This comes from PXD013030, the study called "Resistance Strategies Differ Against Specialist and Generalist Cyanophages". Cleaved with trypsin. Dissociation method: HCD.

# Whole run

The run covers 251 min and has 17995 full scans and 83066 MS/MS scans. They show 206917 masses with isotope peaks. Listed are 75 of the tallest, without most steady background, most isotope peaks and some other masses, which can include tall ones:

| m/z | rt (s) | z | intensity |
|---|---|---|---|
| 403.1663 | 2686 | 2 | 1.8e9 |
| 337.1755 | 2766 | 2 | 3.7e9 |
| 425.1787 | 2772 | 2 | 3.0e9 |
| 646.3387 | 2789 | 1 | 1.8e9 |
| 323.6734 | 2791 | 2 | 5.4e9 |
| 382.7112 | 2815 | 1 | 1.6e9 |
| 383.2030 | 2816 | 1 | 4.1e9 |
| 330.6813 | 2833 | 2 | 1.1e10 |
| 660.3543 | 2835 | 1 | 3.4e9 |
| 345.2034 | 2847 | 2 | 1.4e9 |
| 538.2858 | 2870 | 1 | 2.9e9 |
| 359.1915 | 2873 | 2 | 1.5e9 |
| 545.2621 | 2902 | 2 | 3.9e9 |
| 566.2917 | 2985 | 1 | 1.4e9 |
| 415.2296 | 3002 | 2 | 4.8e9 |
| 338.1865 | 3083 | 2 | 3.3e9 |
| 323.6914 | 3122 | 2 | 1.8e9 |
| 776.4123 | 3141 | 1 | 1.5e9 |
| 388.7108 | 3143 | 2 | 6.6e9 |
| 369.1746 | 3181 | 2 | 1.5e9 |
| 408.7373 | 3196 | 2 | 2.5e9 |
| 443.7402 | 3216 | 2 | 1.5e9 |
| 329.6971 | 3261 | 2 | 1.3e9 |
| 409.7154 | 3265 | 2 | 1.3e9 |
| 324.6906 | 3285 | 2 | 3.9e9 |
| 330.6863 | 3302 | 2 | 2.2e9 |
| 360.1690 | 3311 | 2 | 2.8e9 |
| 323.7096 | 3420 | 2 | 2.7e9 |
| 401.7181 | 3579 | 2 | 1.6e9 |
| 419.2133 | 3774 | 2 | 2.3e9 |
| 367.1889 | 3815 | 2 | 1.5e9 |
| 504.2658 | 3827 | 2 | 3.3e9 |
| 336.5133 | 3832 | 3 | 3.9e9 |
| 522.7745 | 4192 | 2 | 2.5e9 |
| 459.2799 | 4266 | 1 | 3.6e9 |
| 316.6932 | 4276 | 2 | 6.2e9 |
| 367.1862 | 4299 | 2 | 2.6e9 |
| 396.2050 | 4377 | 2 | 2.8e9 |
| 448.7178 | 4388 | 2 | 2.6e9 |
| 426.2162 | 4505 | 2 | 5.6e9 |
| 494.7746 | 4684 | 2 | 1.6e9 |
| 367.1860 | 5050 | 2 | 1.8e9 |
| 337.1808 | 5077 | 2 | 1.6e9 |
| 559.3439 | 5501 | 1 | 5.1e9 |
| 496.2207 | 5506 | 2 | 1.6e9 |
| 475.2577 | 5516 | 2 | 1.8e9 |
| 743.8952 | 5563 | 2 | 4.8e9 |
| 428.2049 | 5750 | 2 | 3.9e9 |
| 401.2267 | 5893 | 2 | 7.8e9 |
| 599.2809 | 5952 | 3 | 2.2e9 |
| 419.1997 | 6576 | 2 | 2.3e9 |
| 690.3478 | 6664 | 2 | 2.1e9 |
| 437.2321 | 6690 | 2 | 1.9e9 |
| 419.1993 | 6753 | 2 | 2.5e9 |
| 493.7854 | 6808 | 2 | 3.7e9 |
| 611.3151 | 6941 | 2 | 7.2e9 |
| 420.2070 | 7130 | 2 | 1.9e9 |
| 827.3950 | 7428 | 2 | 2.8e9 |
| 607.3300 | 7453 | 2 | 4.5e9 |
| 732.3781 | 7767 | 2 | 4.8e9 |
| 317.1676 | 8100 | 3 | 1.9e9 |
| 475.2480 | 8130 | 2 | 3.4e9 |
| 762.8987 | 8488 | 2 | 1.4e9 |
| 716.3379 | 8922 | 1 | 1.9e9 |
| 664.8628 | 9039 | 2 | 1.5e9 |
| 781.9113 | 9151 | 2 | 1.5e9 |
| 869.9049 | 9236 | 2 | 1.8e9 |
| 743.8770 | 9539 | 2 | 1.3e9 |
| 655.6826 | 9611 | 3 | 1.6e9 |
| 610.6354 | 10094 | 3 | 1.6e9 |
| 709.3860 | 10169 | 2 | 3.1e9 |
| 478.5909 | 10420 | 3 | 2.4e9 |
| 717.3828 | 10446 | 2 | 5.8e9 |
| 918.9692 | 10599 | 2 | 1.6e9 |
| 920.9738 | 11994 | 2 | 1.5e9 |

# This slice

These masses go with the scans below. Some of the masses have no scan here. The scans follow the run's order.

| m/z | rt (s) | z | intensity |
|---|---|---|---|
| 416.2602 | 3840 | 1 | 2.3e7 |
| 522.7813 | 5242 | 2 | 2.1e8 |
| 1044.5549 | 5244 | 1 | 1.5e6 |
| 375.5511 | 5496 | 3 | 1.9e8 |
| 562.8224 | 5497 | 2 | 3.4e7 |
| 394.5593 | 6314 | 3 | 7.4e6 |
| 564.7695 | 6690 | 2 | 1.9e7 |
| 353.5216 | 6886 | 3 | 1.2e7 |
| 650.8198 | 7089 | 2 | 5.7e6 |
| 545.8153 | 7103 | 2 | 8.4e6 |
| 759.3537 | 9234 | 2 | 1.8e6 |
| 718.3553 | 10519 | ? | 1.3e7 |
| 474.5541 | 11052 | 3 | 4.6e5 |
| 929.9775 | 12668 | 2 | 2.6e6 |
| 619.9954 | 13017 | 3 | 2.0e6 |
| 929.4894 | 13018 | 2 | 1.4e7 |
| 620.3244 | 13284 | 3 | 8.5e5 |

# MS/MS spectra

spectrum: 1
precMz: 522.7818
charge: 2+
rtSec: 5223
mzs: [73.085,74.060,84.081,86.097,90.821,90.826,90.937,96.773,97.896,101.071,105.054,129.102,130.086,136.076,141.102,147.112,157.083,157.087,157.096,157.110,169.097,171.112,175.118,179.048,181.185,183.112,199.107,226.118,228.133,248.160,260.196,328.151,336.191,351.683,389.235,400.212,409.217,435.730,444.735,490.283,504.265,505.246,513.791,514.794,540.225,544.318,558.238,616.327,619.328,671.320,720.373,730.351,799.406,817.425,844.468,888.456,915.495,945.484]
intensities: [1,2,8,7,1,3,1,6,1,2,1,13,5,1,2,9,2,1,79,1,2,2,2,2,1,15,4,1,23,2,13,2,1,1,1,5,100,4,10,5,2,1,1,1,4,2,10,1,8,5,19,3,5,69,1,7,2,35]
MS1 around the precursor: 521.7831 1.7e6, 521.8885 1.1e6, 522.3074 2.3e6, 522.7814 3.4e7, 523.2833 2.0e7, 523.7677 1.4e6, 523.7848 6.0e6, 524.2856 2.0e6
Peak annotations: 147.11 y1 | 260.20 y2 | 389.24 y3 | 490.28 y4 | 619.33 y5 | 720.37 y6 | 817.43 y7 | 409.22 y7 2+ | 888.46 y8 | 444.74 y8 2+ | 945.48 y9 | 157.10 b2 | 228.13 b3 | 130.09 y1-NH3 | 351.68 y6-H2O 2+ | 400.21 y7-H2O 2+ | 435.73 y8-H2O 2+ | 129.10 a2 | 141.10 internal AP-CO | 169.10 internal AP | 171.11 internal PT-CO | 199.11 internal PT | 226.12 internal GAP | 328.15 internal PTE | 558.24 internal PTETE | 671.32 internal PTETEL | 74.06 imm T | 84.08 imm K-NH3 | 86.10 imm L/I
Likeliest peptide: VGAPTETELK
Confidence: 99%

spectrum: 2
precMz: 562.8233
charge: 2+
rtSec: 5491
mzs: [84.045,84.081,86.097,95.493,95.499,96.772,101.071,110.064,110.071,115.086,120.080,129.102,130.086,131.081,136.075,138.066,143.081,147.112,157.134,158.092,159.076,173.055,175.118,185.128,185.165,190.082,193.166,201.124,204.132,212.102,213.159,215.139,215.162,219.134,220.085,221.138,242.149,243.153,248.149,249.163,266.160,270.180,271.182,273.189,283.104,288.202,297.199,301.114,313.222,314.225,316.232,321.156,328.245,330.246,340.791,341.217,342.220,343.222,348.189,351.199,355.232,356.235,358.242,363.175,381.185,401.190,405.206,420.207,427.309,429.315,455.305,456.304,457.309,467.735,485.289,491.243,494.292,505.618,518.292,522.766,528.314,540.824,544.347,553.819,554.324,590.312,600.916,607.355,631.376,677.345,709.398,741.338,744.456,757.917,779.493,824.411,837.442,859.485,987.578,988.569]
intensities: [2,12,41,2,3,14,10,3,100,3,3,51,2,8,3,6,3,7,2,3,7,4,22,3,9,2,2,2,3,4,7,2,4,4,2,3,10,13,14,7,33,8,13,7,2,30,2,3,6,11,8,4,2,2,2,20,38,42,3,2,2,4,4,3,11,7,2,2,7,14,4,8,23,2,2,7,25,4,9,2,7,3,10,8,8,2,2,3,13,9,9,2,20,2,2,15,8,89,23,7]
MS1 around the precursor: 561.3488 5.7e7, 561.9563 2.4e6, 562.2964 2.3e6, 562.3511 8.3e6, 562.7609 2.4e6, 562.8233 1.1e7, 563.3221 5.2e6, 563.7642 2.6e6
Peak annotations: 175.12 y1 | 288.20 y2 | 518.29 y4 | 631.38 y5 | 744.46 y6 | 859.49 y7 | 987.58 y8 | 494.29 y8 2+ | 266.16 b2 | 381.19 b3 | 607.36 b5 | 837.44 b7 | 158.09 y1-NH3 | 485.29 y8-H2O 2+ | 248.15 b2-H2O | 363.18 b3-H2O | 553.82 prec-H2O 2+ | 215.14 internal IT | 84.05 imm E-H2O | 84.08 imm K-NH3 | 86.10 imm L/I | 110.07 imm H | 554.32 prec-H2O 2+ isotope
Likeliest peptide: HKDLITEIR
Confidence: 99%

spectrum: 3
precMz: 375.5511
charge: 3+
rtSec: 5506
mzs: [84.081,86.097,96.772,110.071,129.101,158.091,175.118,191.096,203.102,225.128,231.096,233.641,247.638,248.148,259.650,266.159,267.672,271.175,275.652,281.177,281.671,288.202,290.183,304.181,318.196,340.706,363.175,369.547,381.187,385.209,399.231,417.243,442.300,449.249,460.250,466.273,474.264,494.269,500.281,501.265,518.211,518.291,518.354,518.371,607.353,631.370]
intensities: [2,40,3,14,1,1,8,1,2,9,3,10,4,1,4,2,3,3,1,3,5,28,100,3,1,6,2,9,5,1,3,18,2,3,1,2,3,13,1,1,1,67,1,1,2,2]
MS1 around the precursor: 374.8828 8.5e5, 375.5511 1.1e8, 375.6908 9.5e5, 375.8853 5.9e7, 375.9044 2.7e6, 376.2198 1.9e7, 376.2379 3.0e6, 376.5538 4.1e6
The same neutral mass as scan 2, in a different charge state and at about the same time. Recurring here: that scan's b2, b3, b5, y1, y2, y4 and y5.
Peak annotations: 175.12 y1 | 288.20 y2 | 417.24 y3 | 518.29 y4 | 259.65 y4 2+ | 631.37 y5 | 266.16 b2 | 381.19 b3 | 191.10 b3 2+ | 494.27 b4 | 247.64 b4 2+ | 607.35 b5 | 304.18 b5 2+ | 158.09 y1-NH3 | 271.18 y2-NH3 | 399.23 y3-H2O | 500.28 y4-H2O | 501.27 y4-NH3 | 248.15 b2-H2O | 363.18 b3-H2O | 466.27 a4 | 369.55 prec-H2O 3+ | 203.10 internal TE-CO | 231.10 internal TE | 84.08 imm K-NH3 | 86.10 imm L/I | 110.07 imm H
Likeliest peptide: HKDLITEIR
Confidence: 99%

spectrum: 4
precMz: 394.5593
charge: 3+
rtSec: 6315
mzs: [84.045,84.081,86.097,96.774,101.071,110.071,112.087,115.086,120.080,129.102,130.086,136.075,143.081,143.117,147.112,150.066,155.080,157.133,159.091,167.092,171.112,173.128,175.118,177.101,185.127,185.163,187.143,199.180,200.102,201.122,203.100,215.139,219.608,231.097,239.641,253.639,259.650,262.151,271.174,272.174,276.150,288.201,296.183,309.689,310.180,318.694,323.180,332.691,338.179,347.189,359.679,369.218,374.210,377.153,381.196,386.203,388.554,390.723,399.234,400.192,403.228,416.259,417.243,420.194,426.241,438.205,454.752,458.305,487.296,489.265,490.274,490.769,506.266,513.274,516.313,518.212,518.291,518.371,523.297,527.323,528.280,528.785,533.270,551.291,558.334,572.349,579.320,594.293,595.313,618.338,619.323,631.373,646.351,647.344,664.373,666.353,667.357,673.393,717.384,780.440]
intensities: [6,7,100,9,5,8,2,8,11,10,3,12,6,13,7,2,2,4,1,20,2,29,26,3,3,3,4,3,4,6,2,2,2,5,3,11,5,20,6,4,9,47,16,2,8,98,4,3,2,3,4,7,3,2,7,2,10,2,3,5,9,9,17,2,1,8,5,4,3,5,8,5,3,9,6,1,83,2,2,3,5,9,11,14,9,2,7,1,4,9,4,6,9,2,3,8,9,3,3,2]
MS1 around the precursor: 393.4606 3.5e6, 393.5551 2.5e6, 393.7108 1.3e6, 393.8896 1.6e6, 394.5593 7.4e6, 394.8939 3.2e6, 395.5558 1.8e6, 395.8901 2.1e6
Peak annotations: 175.12 y1 | 288.20 y2 | 417.24 y3 | 518.29 y4 | 259.65 y4 2+ | 631.37 y5 | 323.18 b2 | 438.21 b3 | 219.61 b3 2+ | 551.29 b4 | 276.15 b4 2+ | 664.37 b5 | 332.69 b5 2+ | 271.17 y2-NH3 | 399.23 y3-H2O | 420.19 b3-H2O | 647.34 b5-NH3 | 374.21 b6-H2O 2+ | 523.30 a4 | 388.55 prec-H2O 3+ | 84.05 imm E-H2O | 86.10 imm L/I | 110.07 imm H | 112.09 imm R-NH3
Likeliest peptide: HK(+57.02)DLITEIR
Confidence: 30%
Competing matches: (+57.02)-HKDLITEIR - 30%; H(+57.02)KDLITEIR - 15%; something else - 25%
Localization is not certain.

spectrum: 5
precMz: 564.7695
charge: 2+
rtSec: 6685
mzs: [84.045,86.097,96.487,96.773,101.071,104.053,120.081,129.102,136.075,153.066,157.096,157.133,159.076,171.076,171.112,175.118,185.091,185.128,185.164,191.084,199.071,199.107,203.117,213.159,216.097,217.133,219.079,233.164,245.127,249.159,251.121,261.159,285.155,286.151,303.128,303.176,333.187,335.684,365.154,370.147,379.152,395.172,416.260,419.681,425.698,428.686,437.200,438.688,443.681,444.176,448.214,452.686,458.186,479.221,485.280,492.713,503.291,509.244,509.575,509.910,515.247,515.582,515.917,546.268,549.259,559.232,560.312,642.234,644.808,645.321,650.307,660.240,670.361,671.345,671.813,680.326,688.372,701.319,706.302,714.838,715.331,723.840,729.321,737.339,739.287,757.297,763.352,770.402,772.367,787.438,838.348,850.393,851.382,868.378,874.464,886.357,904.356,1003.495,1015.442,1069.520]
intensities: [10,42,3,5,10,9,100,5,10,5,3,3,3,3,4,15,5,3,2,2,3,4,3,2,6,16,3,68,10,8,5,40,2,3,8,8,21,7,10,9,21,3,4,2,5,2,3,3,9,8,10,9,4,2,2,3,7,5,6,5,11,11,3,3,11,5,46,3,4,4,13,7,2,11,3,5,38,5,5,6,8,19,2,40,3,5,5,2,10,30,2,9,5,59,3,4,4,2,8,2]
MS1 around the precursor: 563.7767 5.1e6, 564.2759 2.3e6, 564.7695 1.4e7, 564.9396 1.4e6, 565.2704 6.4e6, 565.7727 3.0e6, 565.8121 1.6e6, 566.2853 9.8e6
Peak annotations: 175.12 y1 | 333.19 y3 | 448.21 y4 | 549.26 y5 | 650.31 y6 | 737.34 y7 | 868.38 y8 | 1015.44 y9 | 261.16 b2 | 233.16 a2 | 159.08 internal GT | 191.08 internal MS-CO | 219.08 internal MS | 86.10 imm L/I | 104.05 imm M | 120.08 imm F
Likeliest peptide: LFMSTTN(+0.98)GTR
Confidence: 99%

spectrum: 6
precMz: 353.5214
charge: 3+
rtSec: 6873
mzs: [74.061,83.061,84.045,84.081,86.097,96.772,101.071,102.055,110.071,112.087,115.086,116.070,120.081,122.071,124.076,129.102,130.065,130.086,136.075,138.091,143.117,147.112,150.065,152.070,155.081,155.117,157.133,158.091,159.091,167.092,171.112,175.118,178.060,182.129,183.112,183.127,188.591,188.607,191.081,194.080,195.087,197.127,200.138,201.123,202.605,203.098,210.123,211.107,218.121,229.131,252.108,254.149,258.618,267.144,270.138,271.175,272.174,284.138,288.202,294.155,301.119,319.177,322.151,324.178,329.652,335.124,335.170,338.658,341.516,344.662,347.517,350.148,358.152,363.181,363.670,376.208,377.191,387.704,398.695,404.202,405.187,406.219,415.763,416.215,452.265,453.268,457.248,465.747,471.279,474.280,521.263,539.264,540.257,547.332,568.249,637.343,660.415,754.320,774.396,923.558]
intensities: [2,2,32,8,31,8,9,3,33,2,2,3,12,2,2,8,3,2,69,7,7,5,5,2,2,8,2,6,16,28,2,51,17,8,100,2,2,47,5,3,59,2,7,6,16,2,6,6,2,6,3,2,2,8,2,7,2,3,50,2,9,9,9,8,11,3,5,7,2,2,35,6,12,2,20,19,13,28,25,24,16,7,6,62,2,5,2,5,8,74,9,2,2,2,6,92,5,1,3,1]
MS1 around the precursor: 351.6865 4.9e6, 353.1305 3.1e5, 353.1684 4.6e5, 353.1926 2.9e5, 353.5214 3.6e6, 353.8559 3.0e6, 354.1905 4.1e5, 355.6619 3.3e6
Peak annotations: 175.12 y1 | 288.20 y2 | 474.28 y3 | 637.34 y4 | 319.18 y4 2+ | 774.40 y5 | 387.70 y5 2+ | 416.22 y6 2+ | 465.75 y7 2+ | 158.09 y1-NH3 | 271.18 y2-NH3 | 229.13 y3-NH3 2+ | 210.12 b2-H2O | 211.11 b2-NH3 | 267.14 b3-H2O | 404.20 b4-H2O | 405.19 b4-NH3 | 202.61 b4-H2O 2+ | 203.10 b4-NH3 2+ | 568.25 b5-NH3 | 284.14 b5-H2O 2+ | 101.07 a1 | 200.14 a2 | 347.52 prec-H2O 3+ | 167.09 internal GH-CO | 195.09 internal GH | 294.16 internal VGH | 322.15 internal YW-CO | 350.15 internal YW | 358.15 internal GHY | 84.05 imm Q-NH3 | 86.10 imm L/I | 110.07 imm H | 112.09 imm R-NH3 | 136.08 imm Y | 159.09 imm W
Likeliest peptide: QVGHYWLR
Confidence: 99%

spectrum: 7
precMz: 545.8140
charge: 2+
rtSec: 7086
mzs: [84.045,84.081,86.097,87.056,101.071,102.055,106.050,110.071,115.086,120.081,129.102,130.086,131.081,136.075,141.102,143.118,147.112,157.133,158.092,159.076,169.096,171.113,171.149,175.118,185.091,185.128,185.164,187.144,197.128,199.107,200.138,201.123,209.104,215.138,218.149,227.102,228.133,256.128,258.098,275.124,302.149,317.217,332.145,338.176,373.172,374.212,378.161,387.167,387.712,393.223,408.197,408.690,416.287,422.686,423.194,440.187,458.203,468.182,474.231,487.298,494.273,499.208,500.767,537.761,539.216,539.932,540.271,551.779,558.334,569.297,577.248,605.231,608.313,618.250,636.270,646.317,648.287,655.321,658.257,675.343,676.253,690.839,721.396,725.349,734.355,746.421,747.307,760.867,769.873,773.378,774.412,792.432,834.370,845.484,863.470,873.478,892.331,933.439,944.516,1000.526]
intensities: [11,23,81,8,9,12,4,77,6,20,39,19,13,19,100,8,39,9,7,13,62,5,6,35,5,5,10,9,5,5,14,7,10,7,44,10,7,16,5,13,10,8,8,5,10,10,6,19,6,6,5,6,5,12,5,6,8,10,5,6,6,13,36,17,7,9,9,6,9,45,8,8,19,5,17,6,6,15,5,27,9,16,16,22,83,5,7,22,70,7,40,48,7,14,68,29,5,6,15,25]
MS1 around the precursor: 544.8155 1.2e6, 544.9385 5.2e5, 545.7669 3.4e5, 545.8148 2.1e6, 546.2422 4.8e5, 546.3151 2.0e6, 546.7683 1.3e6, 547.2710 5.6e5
Peak annotations: 147.11 y1 | 218.15 y2 | 317.22 y3 | 416.29 y4 | 675.34 b5 | 338.18 b5 2+ | 774.41 b6 | 387.71 b6 2+ | 873.48 b7 | 944.52 b8 | 129.10 y1-H2O | 130.09 y1-NH3 | 200.14 y2-H2O | 201.12 y2-NH3 | 746.42 a6 | 845.48 a7 | 84.05 imm E-H2O | 84.08 imm K-NH3 | 86.10 imm L/I | 102.06 imm E | 120.08 imm F
Likeliest peptide: REIFEVVAK
Confidence: 90%

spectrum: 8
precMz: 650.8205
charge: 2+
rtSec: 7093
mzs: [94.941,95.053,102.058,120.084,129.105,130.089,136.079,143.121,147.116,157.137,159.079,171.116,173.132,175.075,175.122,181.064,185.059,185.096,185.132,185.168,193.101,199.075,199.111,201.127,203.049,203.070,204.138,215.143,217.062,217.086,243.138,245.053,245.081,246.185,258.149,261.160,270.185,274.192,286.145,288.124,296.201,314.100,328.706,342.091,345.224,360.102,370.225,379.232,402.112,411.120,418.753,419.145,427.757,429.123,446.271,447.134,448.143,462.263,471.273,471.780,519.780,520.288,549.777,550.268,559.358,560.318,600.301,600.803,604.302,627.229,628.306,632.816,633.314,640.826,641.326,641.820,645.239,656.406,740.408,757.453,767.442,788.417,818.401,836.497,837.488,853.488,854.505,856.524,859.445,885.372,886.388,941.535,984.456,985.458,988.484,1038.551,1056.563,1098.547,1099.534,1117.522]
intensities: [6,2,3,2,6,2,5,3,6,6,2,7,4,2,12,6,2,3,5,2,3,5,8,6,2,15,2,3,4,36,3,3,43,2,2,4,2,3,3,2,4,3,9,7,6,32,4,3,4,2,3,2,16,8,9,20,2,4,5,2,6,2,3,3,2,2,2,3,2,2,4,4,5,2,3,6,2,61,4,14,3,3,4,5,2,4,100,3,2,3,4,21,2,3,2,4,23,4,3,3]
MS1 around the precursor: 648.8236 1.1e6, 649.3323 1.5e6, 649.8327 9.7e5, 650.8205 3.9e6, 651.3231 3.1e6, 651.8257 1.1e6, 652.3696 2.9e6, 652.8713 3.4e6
Peak annotations: 345.22 y3 | 446.27 y4 | 559.36 y5 | 656.41 y6 | 328.71 y6 2+ | 757.45 y7 | 379.23 y7 2+ | 854.51 y8 | 427.76 y8 2+ | 941.54 y9 | 471.27 y9 2+ | 1056.56 y10 | 360.10 b3 | 447.13 b4 | 645.24 b6 | 370.23 y7-H2O 2+ | 836.50 y8-H2O | 418.75 y8-H2O 2+ | 462.26 y9-H2O 2+ | 1038.55 y10-H2O | 519.78 y10-H2O 2+ | 342.09 b3-H2O | 429.12 b4-H2O | 627.23 b6-H2O | 641.82 prec-H2O 2+
Likeliest peptide: DEDSPTPLTAVR
Confidence: 99%

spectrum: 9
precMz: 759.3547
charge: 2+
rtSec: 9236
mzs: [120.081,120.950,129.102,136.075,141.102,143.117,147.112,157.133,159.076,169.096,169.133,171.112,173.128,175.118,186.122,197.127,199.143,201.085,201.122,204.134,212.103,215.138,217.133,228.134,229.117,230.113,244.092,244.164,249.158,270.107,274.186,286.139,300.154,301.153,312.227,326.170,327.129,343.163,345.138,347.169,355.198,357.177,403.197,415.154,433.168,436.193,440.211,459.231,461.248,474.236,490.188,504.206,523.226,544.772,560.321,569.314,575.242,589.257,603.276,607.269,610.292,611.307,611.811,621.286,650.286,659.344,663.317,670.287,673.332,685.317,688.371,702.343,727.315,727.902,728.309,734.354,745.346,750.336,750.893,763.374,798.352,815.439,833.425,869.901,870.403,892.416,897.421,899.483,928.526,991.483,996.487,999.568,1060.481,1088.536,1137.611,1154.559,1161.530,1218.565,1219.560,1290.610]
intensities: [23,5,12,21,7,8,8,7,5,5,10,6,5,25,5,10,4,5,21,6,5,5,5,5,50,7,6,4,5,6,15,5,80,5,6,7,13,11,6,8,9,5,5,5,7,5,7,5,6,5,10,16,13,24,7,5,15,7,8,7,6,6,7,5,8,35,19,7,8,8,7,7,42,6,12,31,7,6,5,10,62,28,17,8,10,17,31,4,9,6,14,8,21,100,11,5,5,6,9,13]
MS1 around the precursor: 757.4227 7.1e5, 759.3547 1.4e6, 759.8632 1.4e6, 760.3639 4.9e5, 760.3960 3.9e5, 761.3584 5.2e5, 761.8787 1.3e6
Peak annotations: 175.12 y1 | 436.19 y3 | 523.23 y4 | 727.32 y6 | 798.35 y7 | 897.42 y8 | 1060.48 y9 | 1161.53 y10 | 229.12 b2 | 300.15 b3 | 357.18 b4 | 621.29 b6 | 459.23 y4-CH4SO | 663.32 y6-CH4SO | 734.35 y7-CH4SO | 833.43 y8-CH4SO | 996.49 y9-CH4SO | 1154.56 y11-CH4SO | 440.21 b5-H2O | 603.28 b6-H2O | 702.34 b7-H2O | 201.12 a2 | 212.10 internal AGT-H2O | 228.13 internal VAG | 230.11 internal AGT | 244.09 internal DAG | 345.14 internal DAGT | 120.08 imm F | 136.08 imm Y
Likeliest peptide: IDAGTYVAGFSNM(+15.99)R
Confidence: 99%

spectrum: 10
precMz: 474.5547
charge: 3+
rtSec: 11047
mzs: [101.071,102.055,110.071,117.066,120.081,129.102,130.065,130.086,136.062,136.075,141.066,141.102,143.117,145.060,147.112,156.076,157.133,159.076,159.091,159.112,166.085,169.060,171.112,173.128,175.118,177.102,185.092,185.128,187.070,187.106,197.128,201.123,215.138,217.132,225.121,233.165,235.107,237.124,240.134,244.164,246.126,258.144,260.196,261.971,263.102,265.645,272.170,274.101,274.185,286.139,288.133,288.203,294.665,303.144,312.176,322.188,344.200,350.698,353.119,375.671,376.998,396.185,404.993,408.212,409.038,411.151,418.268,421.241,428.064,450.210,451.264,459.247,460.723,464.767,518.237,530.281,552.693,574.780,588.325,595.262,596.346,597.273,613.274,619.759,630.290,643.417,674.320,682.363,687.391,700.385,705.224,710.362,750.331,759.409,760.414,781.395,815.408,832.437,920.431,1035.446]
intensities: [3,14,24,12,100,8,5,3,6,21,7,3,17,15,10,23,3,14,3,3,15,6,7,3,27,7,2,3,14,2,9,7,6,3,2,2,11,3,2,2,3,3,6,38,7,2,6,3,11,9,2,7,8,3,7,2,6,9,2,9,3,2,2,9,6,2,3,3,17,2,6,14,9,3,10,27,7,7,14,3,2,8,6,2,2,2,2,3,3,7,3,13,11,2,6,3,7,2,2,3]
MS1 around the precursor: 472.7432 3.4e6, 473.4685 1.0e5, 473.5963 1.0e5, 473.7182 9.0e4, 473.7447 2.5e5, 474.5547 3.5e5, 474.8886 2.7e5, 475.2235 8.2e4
Peak annotations: 156.08 y1 | 303.14 y2 | 450.21 y3 | 613.27 y4 | 750.33 y5 | 375.67 y5 2+ | 920.43 y7 | 460.72 y7 2+ | 518.24 y8 2+ | 574.78 y9 2+ | 145.06 b2 | 274.10 b3 | 595.26 y4-H2O | 630.29 y10-H2O 2+ | 396.19 b8-H2O 2+ | 117.07 a2 | 286.14 internal IDG | 102.06 imm E | 110.07 imm H | 120.08 imm F | 136.08 imm Y
Likeliest peptide: SGEIDGIHYFFH
Confidence: 99%

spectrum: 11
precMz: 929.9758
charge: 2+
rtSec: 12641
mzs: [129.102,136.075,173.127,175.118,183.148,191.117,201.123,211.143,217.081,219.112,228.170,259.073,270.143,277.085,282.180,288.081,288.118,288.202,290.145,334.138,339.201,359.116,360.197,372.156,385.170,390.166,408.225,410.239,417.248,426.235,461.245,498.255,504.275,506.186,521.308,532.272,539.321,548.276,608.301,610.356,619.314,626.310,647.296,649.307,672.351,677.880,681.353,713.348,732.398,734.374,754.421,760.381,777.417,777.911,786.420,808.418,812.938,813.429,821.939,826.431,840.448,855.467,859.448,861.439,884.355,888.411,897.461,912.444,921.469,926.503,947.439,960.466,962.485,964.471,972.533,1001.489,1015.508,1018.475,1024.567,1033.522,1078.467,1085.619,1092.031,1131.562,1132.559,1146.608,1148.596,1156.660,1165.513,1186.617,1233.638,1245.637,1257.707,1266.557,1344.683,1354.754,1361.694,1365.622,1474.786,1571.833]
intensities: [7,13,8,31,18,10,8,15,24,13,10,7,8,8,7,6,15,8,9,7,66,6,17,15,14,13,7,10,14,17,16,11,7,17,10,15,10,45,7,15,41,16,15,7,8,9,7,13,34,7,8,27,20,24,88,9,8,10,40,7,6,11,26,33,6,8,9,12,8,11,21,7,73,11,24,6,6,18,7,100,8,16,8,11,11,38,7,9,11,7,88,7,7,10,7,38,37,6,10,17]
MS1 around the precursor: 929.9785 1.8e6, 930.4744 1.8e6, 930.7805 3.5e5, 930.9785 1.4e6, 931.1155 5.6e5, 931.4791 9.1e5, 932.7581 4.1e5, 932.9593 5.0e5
Peak annotations: 175.12 y1 | 288.20 y2 | 417.25 y3 | 532.27 y4 | 647.30 y5 | 760.38 y6 | 859.45 y7 | 972.53 y8 | 1085.62 y9 | 1156.66 y10 | 1257.71 y11 | 1354.75 y12 | 677.88 y12 2+ | 219.11 b2 | 191.12 a2 | 921.47 prec-NH3 2+
Likeliest peptide: FANGDPTALLVIDN(+0.98)ELR
Confidence: 99%

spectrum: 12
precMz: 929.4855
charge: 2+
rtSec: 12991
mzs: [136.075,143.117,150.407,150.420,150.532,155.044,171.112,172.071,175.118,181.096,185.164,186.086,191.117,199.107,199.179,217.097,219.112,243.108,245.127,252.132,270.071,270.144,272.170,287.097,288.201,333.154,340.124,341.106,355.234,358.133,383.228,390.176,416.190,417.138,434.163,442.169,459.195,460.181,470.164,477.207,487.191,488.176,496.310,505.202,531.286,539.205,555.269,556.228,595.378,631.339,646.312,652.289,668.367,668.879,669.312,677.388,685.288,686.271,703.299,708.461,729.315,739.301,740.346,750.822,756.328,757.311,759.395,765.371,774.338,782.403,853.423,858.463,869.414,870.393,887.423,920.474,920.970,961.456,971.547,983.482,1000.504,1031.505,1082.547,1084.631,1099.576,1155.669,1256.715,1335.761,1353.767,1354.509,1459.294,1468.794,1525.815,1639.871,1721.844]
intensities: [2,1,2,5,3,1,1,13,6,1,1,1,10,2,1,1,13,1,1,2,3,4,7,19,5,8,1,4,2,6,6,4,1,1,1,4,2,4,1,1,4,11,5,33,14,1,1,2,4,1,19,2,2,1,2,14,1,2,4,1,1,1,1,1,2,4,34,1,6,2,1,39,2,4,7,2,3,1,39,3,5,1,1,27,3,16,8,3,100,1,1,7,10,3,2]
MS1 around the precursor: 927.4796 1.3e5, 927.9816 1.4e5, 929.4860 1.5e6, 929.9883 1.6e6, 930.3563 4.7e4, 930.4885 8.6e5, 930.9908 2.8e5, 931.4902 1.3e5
Relative to scan 11, this peptide measures about 0.98 Da lighter. The peaks in common include scan 11's b2, y1 and y2. Shifted by that mass: scan 11's y4 to 531.29, y5 to 646.31, y6 to 759.40, y7 to 858.46, y8 to 971.55.
Peak annotations: 175.12 y1 | 288.20 y2 | 531.29 y4 | 646.31 y5 | 759.40 y6 | 858.46 y7 | 971.55 y8 | 1084.63 y9 | 1155.67 y10 | 1256.72 y11 | 1353.77 y12 | 677.39 y12 2+ | 1468.79 y13 | 1525.82 y14 | 1639.87 y15 | 219.11 b2 | 333.15 b3 | 390.18 b4 | 505.20 b5 | 703.30 b7 | 774.34 b8 | 887.42 b9 | 1000.50 b10 | 1099.58 b11 | 1335.76 y12-H2O | 668.88 y12-NH3 2+ | 487.19 b5-H2O | 488.18 b5-NH3 | 685.29 b7-H2O | 686.27 b7-NH3 | 756.33 b8-H2O | 757.31 b8-NH3 | 869.41 b9-H2O | 870.39 b9-NH3 | 983.48 b10-NH3 | 1082.55 b11-NH3 | 191.12 a2 | 477.21 a5 | 920.47 prec-H2O 2+ | 920.97 prec-NH3 2+ | 171.11 internal PT-CO | 172.07 internal NG | 181.10 internal PT-H2O | 186.09 internal AN | 199.11 internal PT | 243.11 internal ANG | 252.13 internal PTA-H2O | 270.14 internal PTA | 287.10 internal NGD | 358.13 internal ANGD | 383.23 internal PTAL | 496.31 internal PTALL | 595.38 internal PTALLV
Likeliest peptide: FANGDPTALLVIDNELR
Confidence: 99%

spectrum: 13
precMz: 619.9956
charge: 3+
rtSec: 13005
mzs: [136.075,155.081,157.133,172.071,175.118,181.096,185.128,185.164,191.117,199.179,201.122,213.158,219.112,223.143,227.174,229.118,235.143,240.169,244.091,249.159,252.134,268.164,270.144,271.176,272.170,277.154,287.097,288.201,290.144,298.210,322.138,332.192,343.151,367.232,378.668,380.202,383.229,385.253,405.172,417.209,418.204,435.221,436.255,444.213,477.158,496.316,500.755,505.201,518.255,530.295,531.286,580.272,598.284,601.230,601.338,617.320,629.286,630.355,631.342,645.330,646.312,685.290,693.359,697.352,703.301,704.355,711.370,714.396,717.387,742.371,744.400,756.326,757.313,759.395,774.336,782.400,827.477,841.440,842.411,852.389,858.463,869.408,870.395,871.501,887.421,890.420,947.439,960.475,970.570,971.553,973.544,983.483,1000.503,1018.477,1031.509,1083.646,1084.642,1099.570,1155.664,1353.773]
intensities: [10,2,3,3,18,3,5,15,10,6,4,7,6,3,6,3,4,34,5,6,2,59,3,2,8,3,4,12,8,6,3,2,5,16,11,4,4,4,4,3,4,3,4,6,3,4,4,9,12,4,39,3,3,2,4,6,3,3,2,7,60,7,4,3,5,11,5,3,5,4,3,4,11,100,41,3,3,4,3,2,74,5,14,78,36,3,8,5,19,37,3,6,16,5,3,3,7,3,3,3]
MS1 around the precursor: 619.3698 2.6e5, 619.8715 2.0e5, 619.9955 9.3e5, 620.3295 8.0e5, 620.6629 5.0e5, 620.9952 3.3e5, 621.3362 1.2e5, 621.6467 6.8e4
Same neutral mass as scan 12, at another charge and at about the same time. Shared peaks include scan 12's y2, y4, y5, y6, y7, y8, y10 and y12.
Peak annotations: 175.12 y1 | 288.20 y2 | 531.29 y4 | 646.31 y5 | 759.40 y6 | 380.20 y6 2+ | 858.46 y7 | 971.55 y8 | 1155.66 y10 | 1353.77 y12 | 219.11 b2 | 505.20 b5 | 703.30 b7 | 774.34 b8 | 887.42 b9 | 1000.50 b10 | 1099.57 b11 | 271.18 y2-NH3 | 629.29 y5-NH3 | 742.37 y6-NH3 | 841.44 y7-NH3 | 685.29 b7-H2O | 756.33 b8-H2O | 757.31 b8-NH3 | 869.41 b9-H2O | 870.40 b9-NH3 | 983.48 b10-NH3 | 191.12 a2 | 157.13 internal AL-CO | 172.07 internal NG | 185.13 internal AL | 185.16 internal LV-CO | 199.18 internal LL-CO | 201.12 internal ID-CO | 213.16 internal LV | 227.17 internal LL | 229.12 internal ID | 244.09 internal NE | 252.13 internal PTA-H2O | 270.14 internal PTA | 287.10 internal NGD | 298.21 internal ALL | 383.23 internal PTAL
Likeliest peptide: FANGDPTALLVIDNELR
Confidence: 99%

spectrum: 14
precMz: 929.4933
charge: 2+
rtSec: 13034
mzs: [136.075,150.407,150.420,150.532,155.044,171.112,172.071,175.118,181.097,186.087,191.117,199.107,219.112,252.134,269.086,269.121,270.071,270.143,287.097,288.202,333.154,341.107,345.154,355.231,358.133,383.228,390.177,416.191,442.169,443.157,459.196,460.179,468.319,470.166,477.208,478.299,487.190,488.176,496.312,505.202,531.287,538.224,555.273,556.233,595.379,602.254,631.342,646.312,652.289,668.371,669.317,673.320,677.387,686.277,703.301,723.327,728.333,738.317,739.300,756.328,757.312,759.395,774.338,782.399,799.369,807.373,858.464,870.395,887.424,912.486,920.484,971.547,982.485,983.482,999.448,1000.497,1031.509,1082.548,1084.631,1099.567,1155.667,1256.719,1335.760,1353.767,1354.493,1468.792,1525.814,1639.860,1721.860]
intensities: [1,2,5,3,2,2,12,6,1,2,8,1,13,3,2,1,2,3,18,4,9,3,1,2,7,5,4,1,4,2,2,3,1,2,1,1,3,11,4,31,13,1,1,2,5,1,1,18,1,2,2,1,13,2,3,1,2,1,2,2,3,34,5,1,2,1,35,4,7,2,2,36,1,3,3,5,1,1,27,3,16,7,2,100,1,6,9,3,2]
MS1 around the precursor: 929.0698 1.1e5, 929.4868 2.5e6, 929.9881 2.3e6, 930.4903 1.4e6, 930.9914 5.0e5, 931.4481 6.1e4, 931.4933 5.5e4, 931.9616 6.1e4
The same neutral mass as scan 13, at another charge and at about the same time. Shared peaks include that scan's y2, y4, y5, y6, y7, y8, y10 and y12.
Peak annotations: 175.12 y1 | 288.20 y2 | 531.29 y4 | 646.31 y5 | 759.40 y6 | 858.46 y7 | 971.55 y8 | 1084.63 y9 | 1155.67 y10 | 1256.72 y11 | 1353.77 y12 | 677.39 y12 2+ | 1468.79 y13 | 1525.81 y14 | 1639.86 y15 | 219.11 b2 | 333.15 b3 | 390.18 b4 | 505.20 b5 | 602.25 b6 | 703.30 b7 | 774.34 b8 | 887.42 b9 | 1000.50 b10 | 1099.57 b11 | 1335.76 y12-H2O | 487.19 b5-H2O | 488.18 b5-NH3 | 686.28 b7-NH3 | 756.33 b8-H2O | 757.31 b8-NH3 | 870.40 b9-NH3 | 982.49 b10-H2O | 983.48 b10-NH3 | 1082.55 b11-NH3 | 191.12 a2 | 477.21 a5 | 920.48 prec-H2O 2+ | 171.11 internal PT-CO | 172.07 internal NG | 181.10 internal PT-H2O | 186.09 internal AN | 199.11 internal PT | 252.13 internal PTA-H2O | 270.14 internal PTA | 287.10 internal NGD | 358.13 internal ANGD | 383.23 internal PTAL | 496.31 internal PTALL | 595.38 internal PTALLV
Likeliest peptide: FANGDPTALLVIDNELR
Confidence: 90%

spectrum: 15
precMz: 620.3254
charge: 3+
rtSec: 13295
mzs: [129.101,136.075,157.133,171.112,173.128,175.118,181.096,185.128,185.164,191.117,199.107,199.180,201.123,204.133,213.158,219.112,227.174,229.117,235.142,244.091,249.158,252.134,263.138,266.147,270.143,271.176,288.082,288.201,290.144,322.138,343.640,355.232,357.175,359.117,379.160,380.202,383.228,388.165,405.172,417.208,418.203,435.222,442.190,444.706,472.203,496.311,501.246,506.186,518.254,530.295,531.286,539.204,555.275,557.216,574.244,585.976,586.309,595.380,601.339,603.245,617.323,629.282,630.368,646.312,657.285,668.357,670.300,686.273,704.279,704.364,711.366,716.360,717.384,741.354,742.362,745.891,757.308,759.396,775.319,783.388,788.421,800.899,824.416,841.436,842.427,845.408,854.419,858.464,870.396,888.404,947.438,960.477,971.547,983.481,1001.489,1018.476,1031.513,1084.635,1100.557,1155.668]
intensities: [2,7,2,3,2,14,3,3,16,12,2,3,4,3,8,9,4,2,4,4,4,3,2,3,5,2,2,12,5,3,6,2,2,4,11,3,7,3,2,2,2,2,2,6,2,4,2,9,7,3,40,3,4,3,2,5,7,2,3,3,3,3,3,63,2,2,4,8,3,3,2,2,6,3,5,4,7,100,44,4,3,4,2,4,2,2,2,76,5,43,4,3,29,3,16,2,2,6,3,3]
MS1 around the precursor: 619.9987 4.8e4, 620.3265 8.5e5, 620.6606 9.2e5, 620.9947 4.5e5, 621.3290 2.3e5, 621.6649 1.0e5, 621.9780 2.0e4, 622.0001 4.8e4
Same neutral mass as scan 11, at another charge, but 11 min later. A modification may sit on another residue here, which would move the fragments between the two sites. The peaks in common include scan 11's b2, y1 and y2.
Peak annotations: 175.12 y1 | 288.20 y2 | 531.29 y4 | 266.15 y4 2+ | 646.31 y5 | 759.40 y6 | 380.20 y6 2+ | 858.46 y7 | 971.55 y8 | 1084.64 y9 | 1155.67 y10 | 219.11 b2 | 506.19 b5 | 704.28 b7 | 775.32 b8 | 888.40 b9 | 1001.49 b10 | 1100.56 b11 | 271.18 y2-NH3 | 629.28 y5-NH3 | 841.44 y7-NH3 | 686.27 b7-H2O | 757.31 b8-H2O | 870.40 b9-H2O | 983.48 b10-H2O | 191.12 a2 | 157.13 internal AL-CO | 171.11 internal PT-CO | 181.10 internal PT-H2O | 185.13 internal AL | 185.16 internal LV-CO | 199.11 internal PT | 199.18 internal LL-CO | 201.12 internal ID-CO | 213.16 internal LV | 227.17 internal LL | 229.12 internal ID | 244.09 internal NE | 252.13 internal PTA-H2O | 270.14 internal PTA | 288.08 internal N(+0.98)GD | 357.18 internal NEL | 359.12 internal DNE | 383.23 internal PTAL | 472.20 internal IDNE | 496.31 internal PTALL | 595.38 internal PTALLV
Likeliest peptide: FAN(+0.98)GDPTALLVIDNELR
Confidence: 95%

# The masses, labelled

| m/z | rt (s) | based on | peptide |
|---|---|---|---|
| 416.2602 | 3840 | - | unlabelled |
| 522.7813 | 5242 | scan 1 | VGAPTETELK |
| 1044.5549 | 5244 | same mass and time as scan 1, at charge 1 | VGAPTETELK |
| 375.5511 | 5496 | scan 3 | HKDLITEIR |
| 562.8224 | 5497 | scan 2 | HKDLITEIR |
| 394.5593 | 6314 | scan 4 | HK(+57.02)DLITEIR (only a guess) |
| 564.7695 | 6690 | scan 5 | LFMSTTN(+0.98)GTR |
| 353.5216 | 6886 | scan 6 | QVGHYWLR |
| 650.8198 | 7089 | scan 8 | DEDSPTPLTAVR |
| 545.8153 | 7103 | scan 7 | REIFEVVAK |
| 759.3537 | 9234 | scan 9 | IDAGTYVAGFSNM(+15.99)R |
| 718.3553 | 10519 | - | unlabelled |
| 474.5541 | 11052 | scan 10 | SGEIDGIHYFFH |
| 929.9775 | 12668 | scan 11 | FANGDPTALLVIDN(+0.98)ELR |
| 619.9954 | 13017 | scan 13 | FANGDPTALLVIDNELR |
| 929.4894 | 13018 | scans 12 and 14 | FANGDPTALLVIDNELR |
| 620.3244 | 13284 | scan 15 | FAN(+0.98)GDPTALLVIDNELR |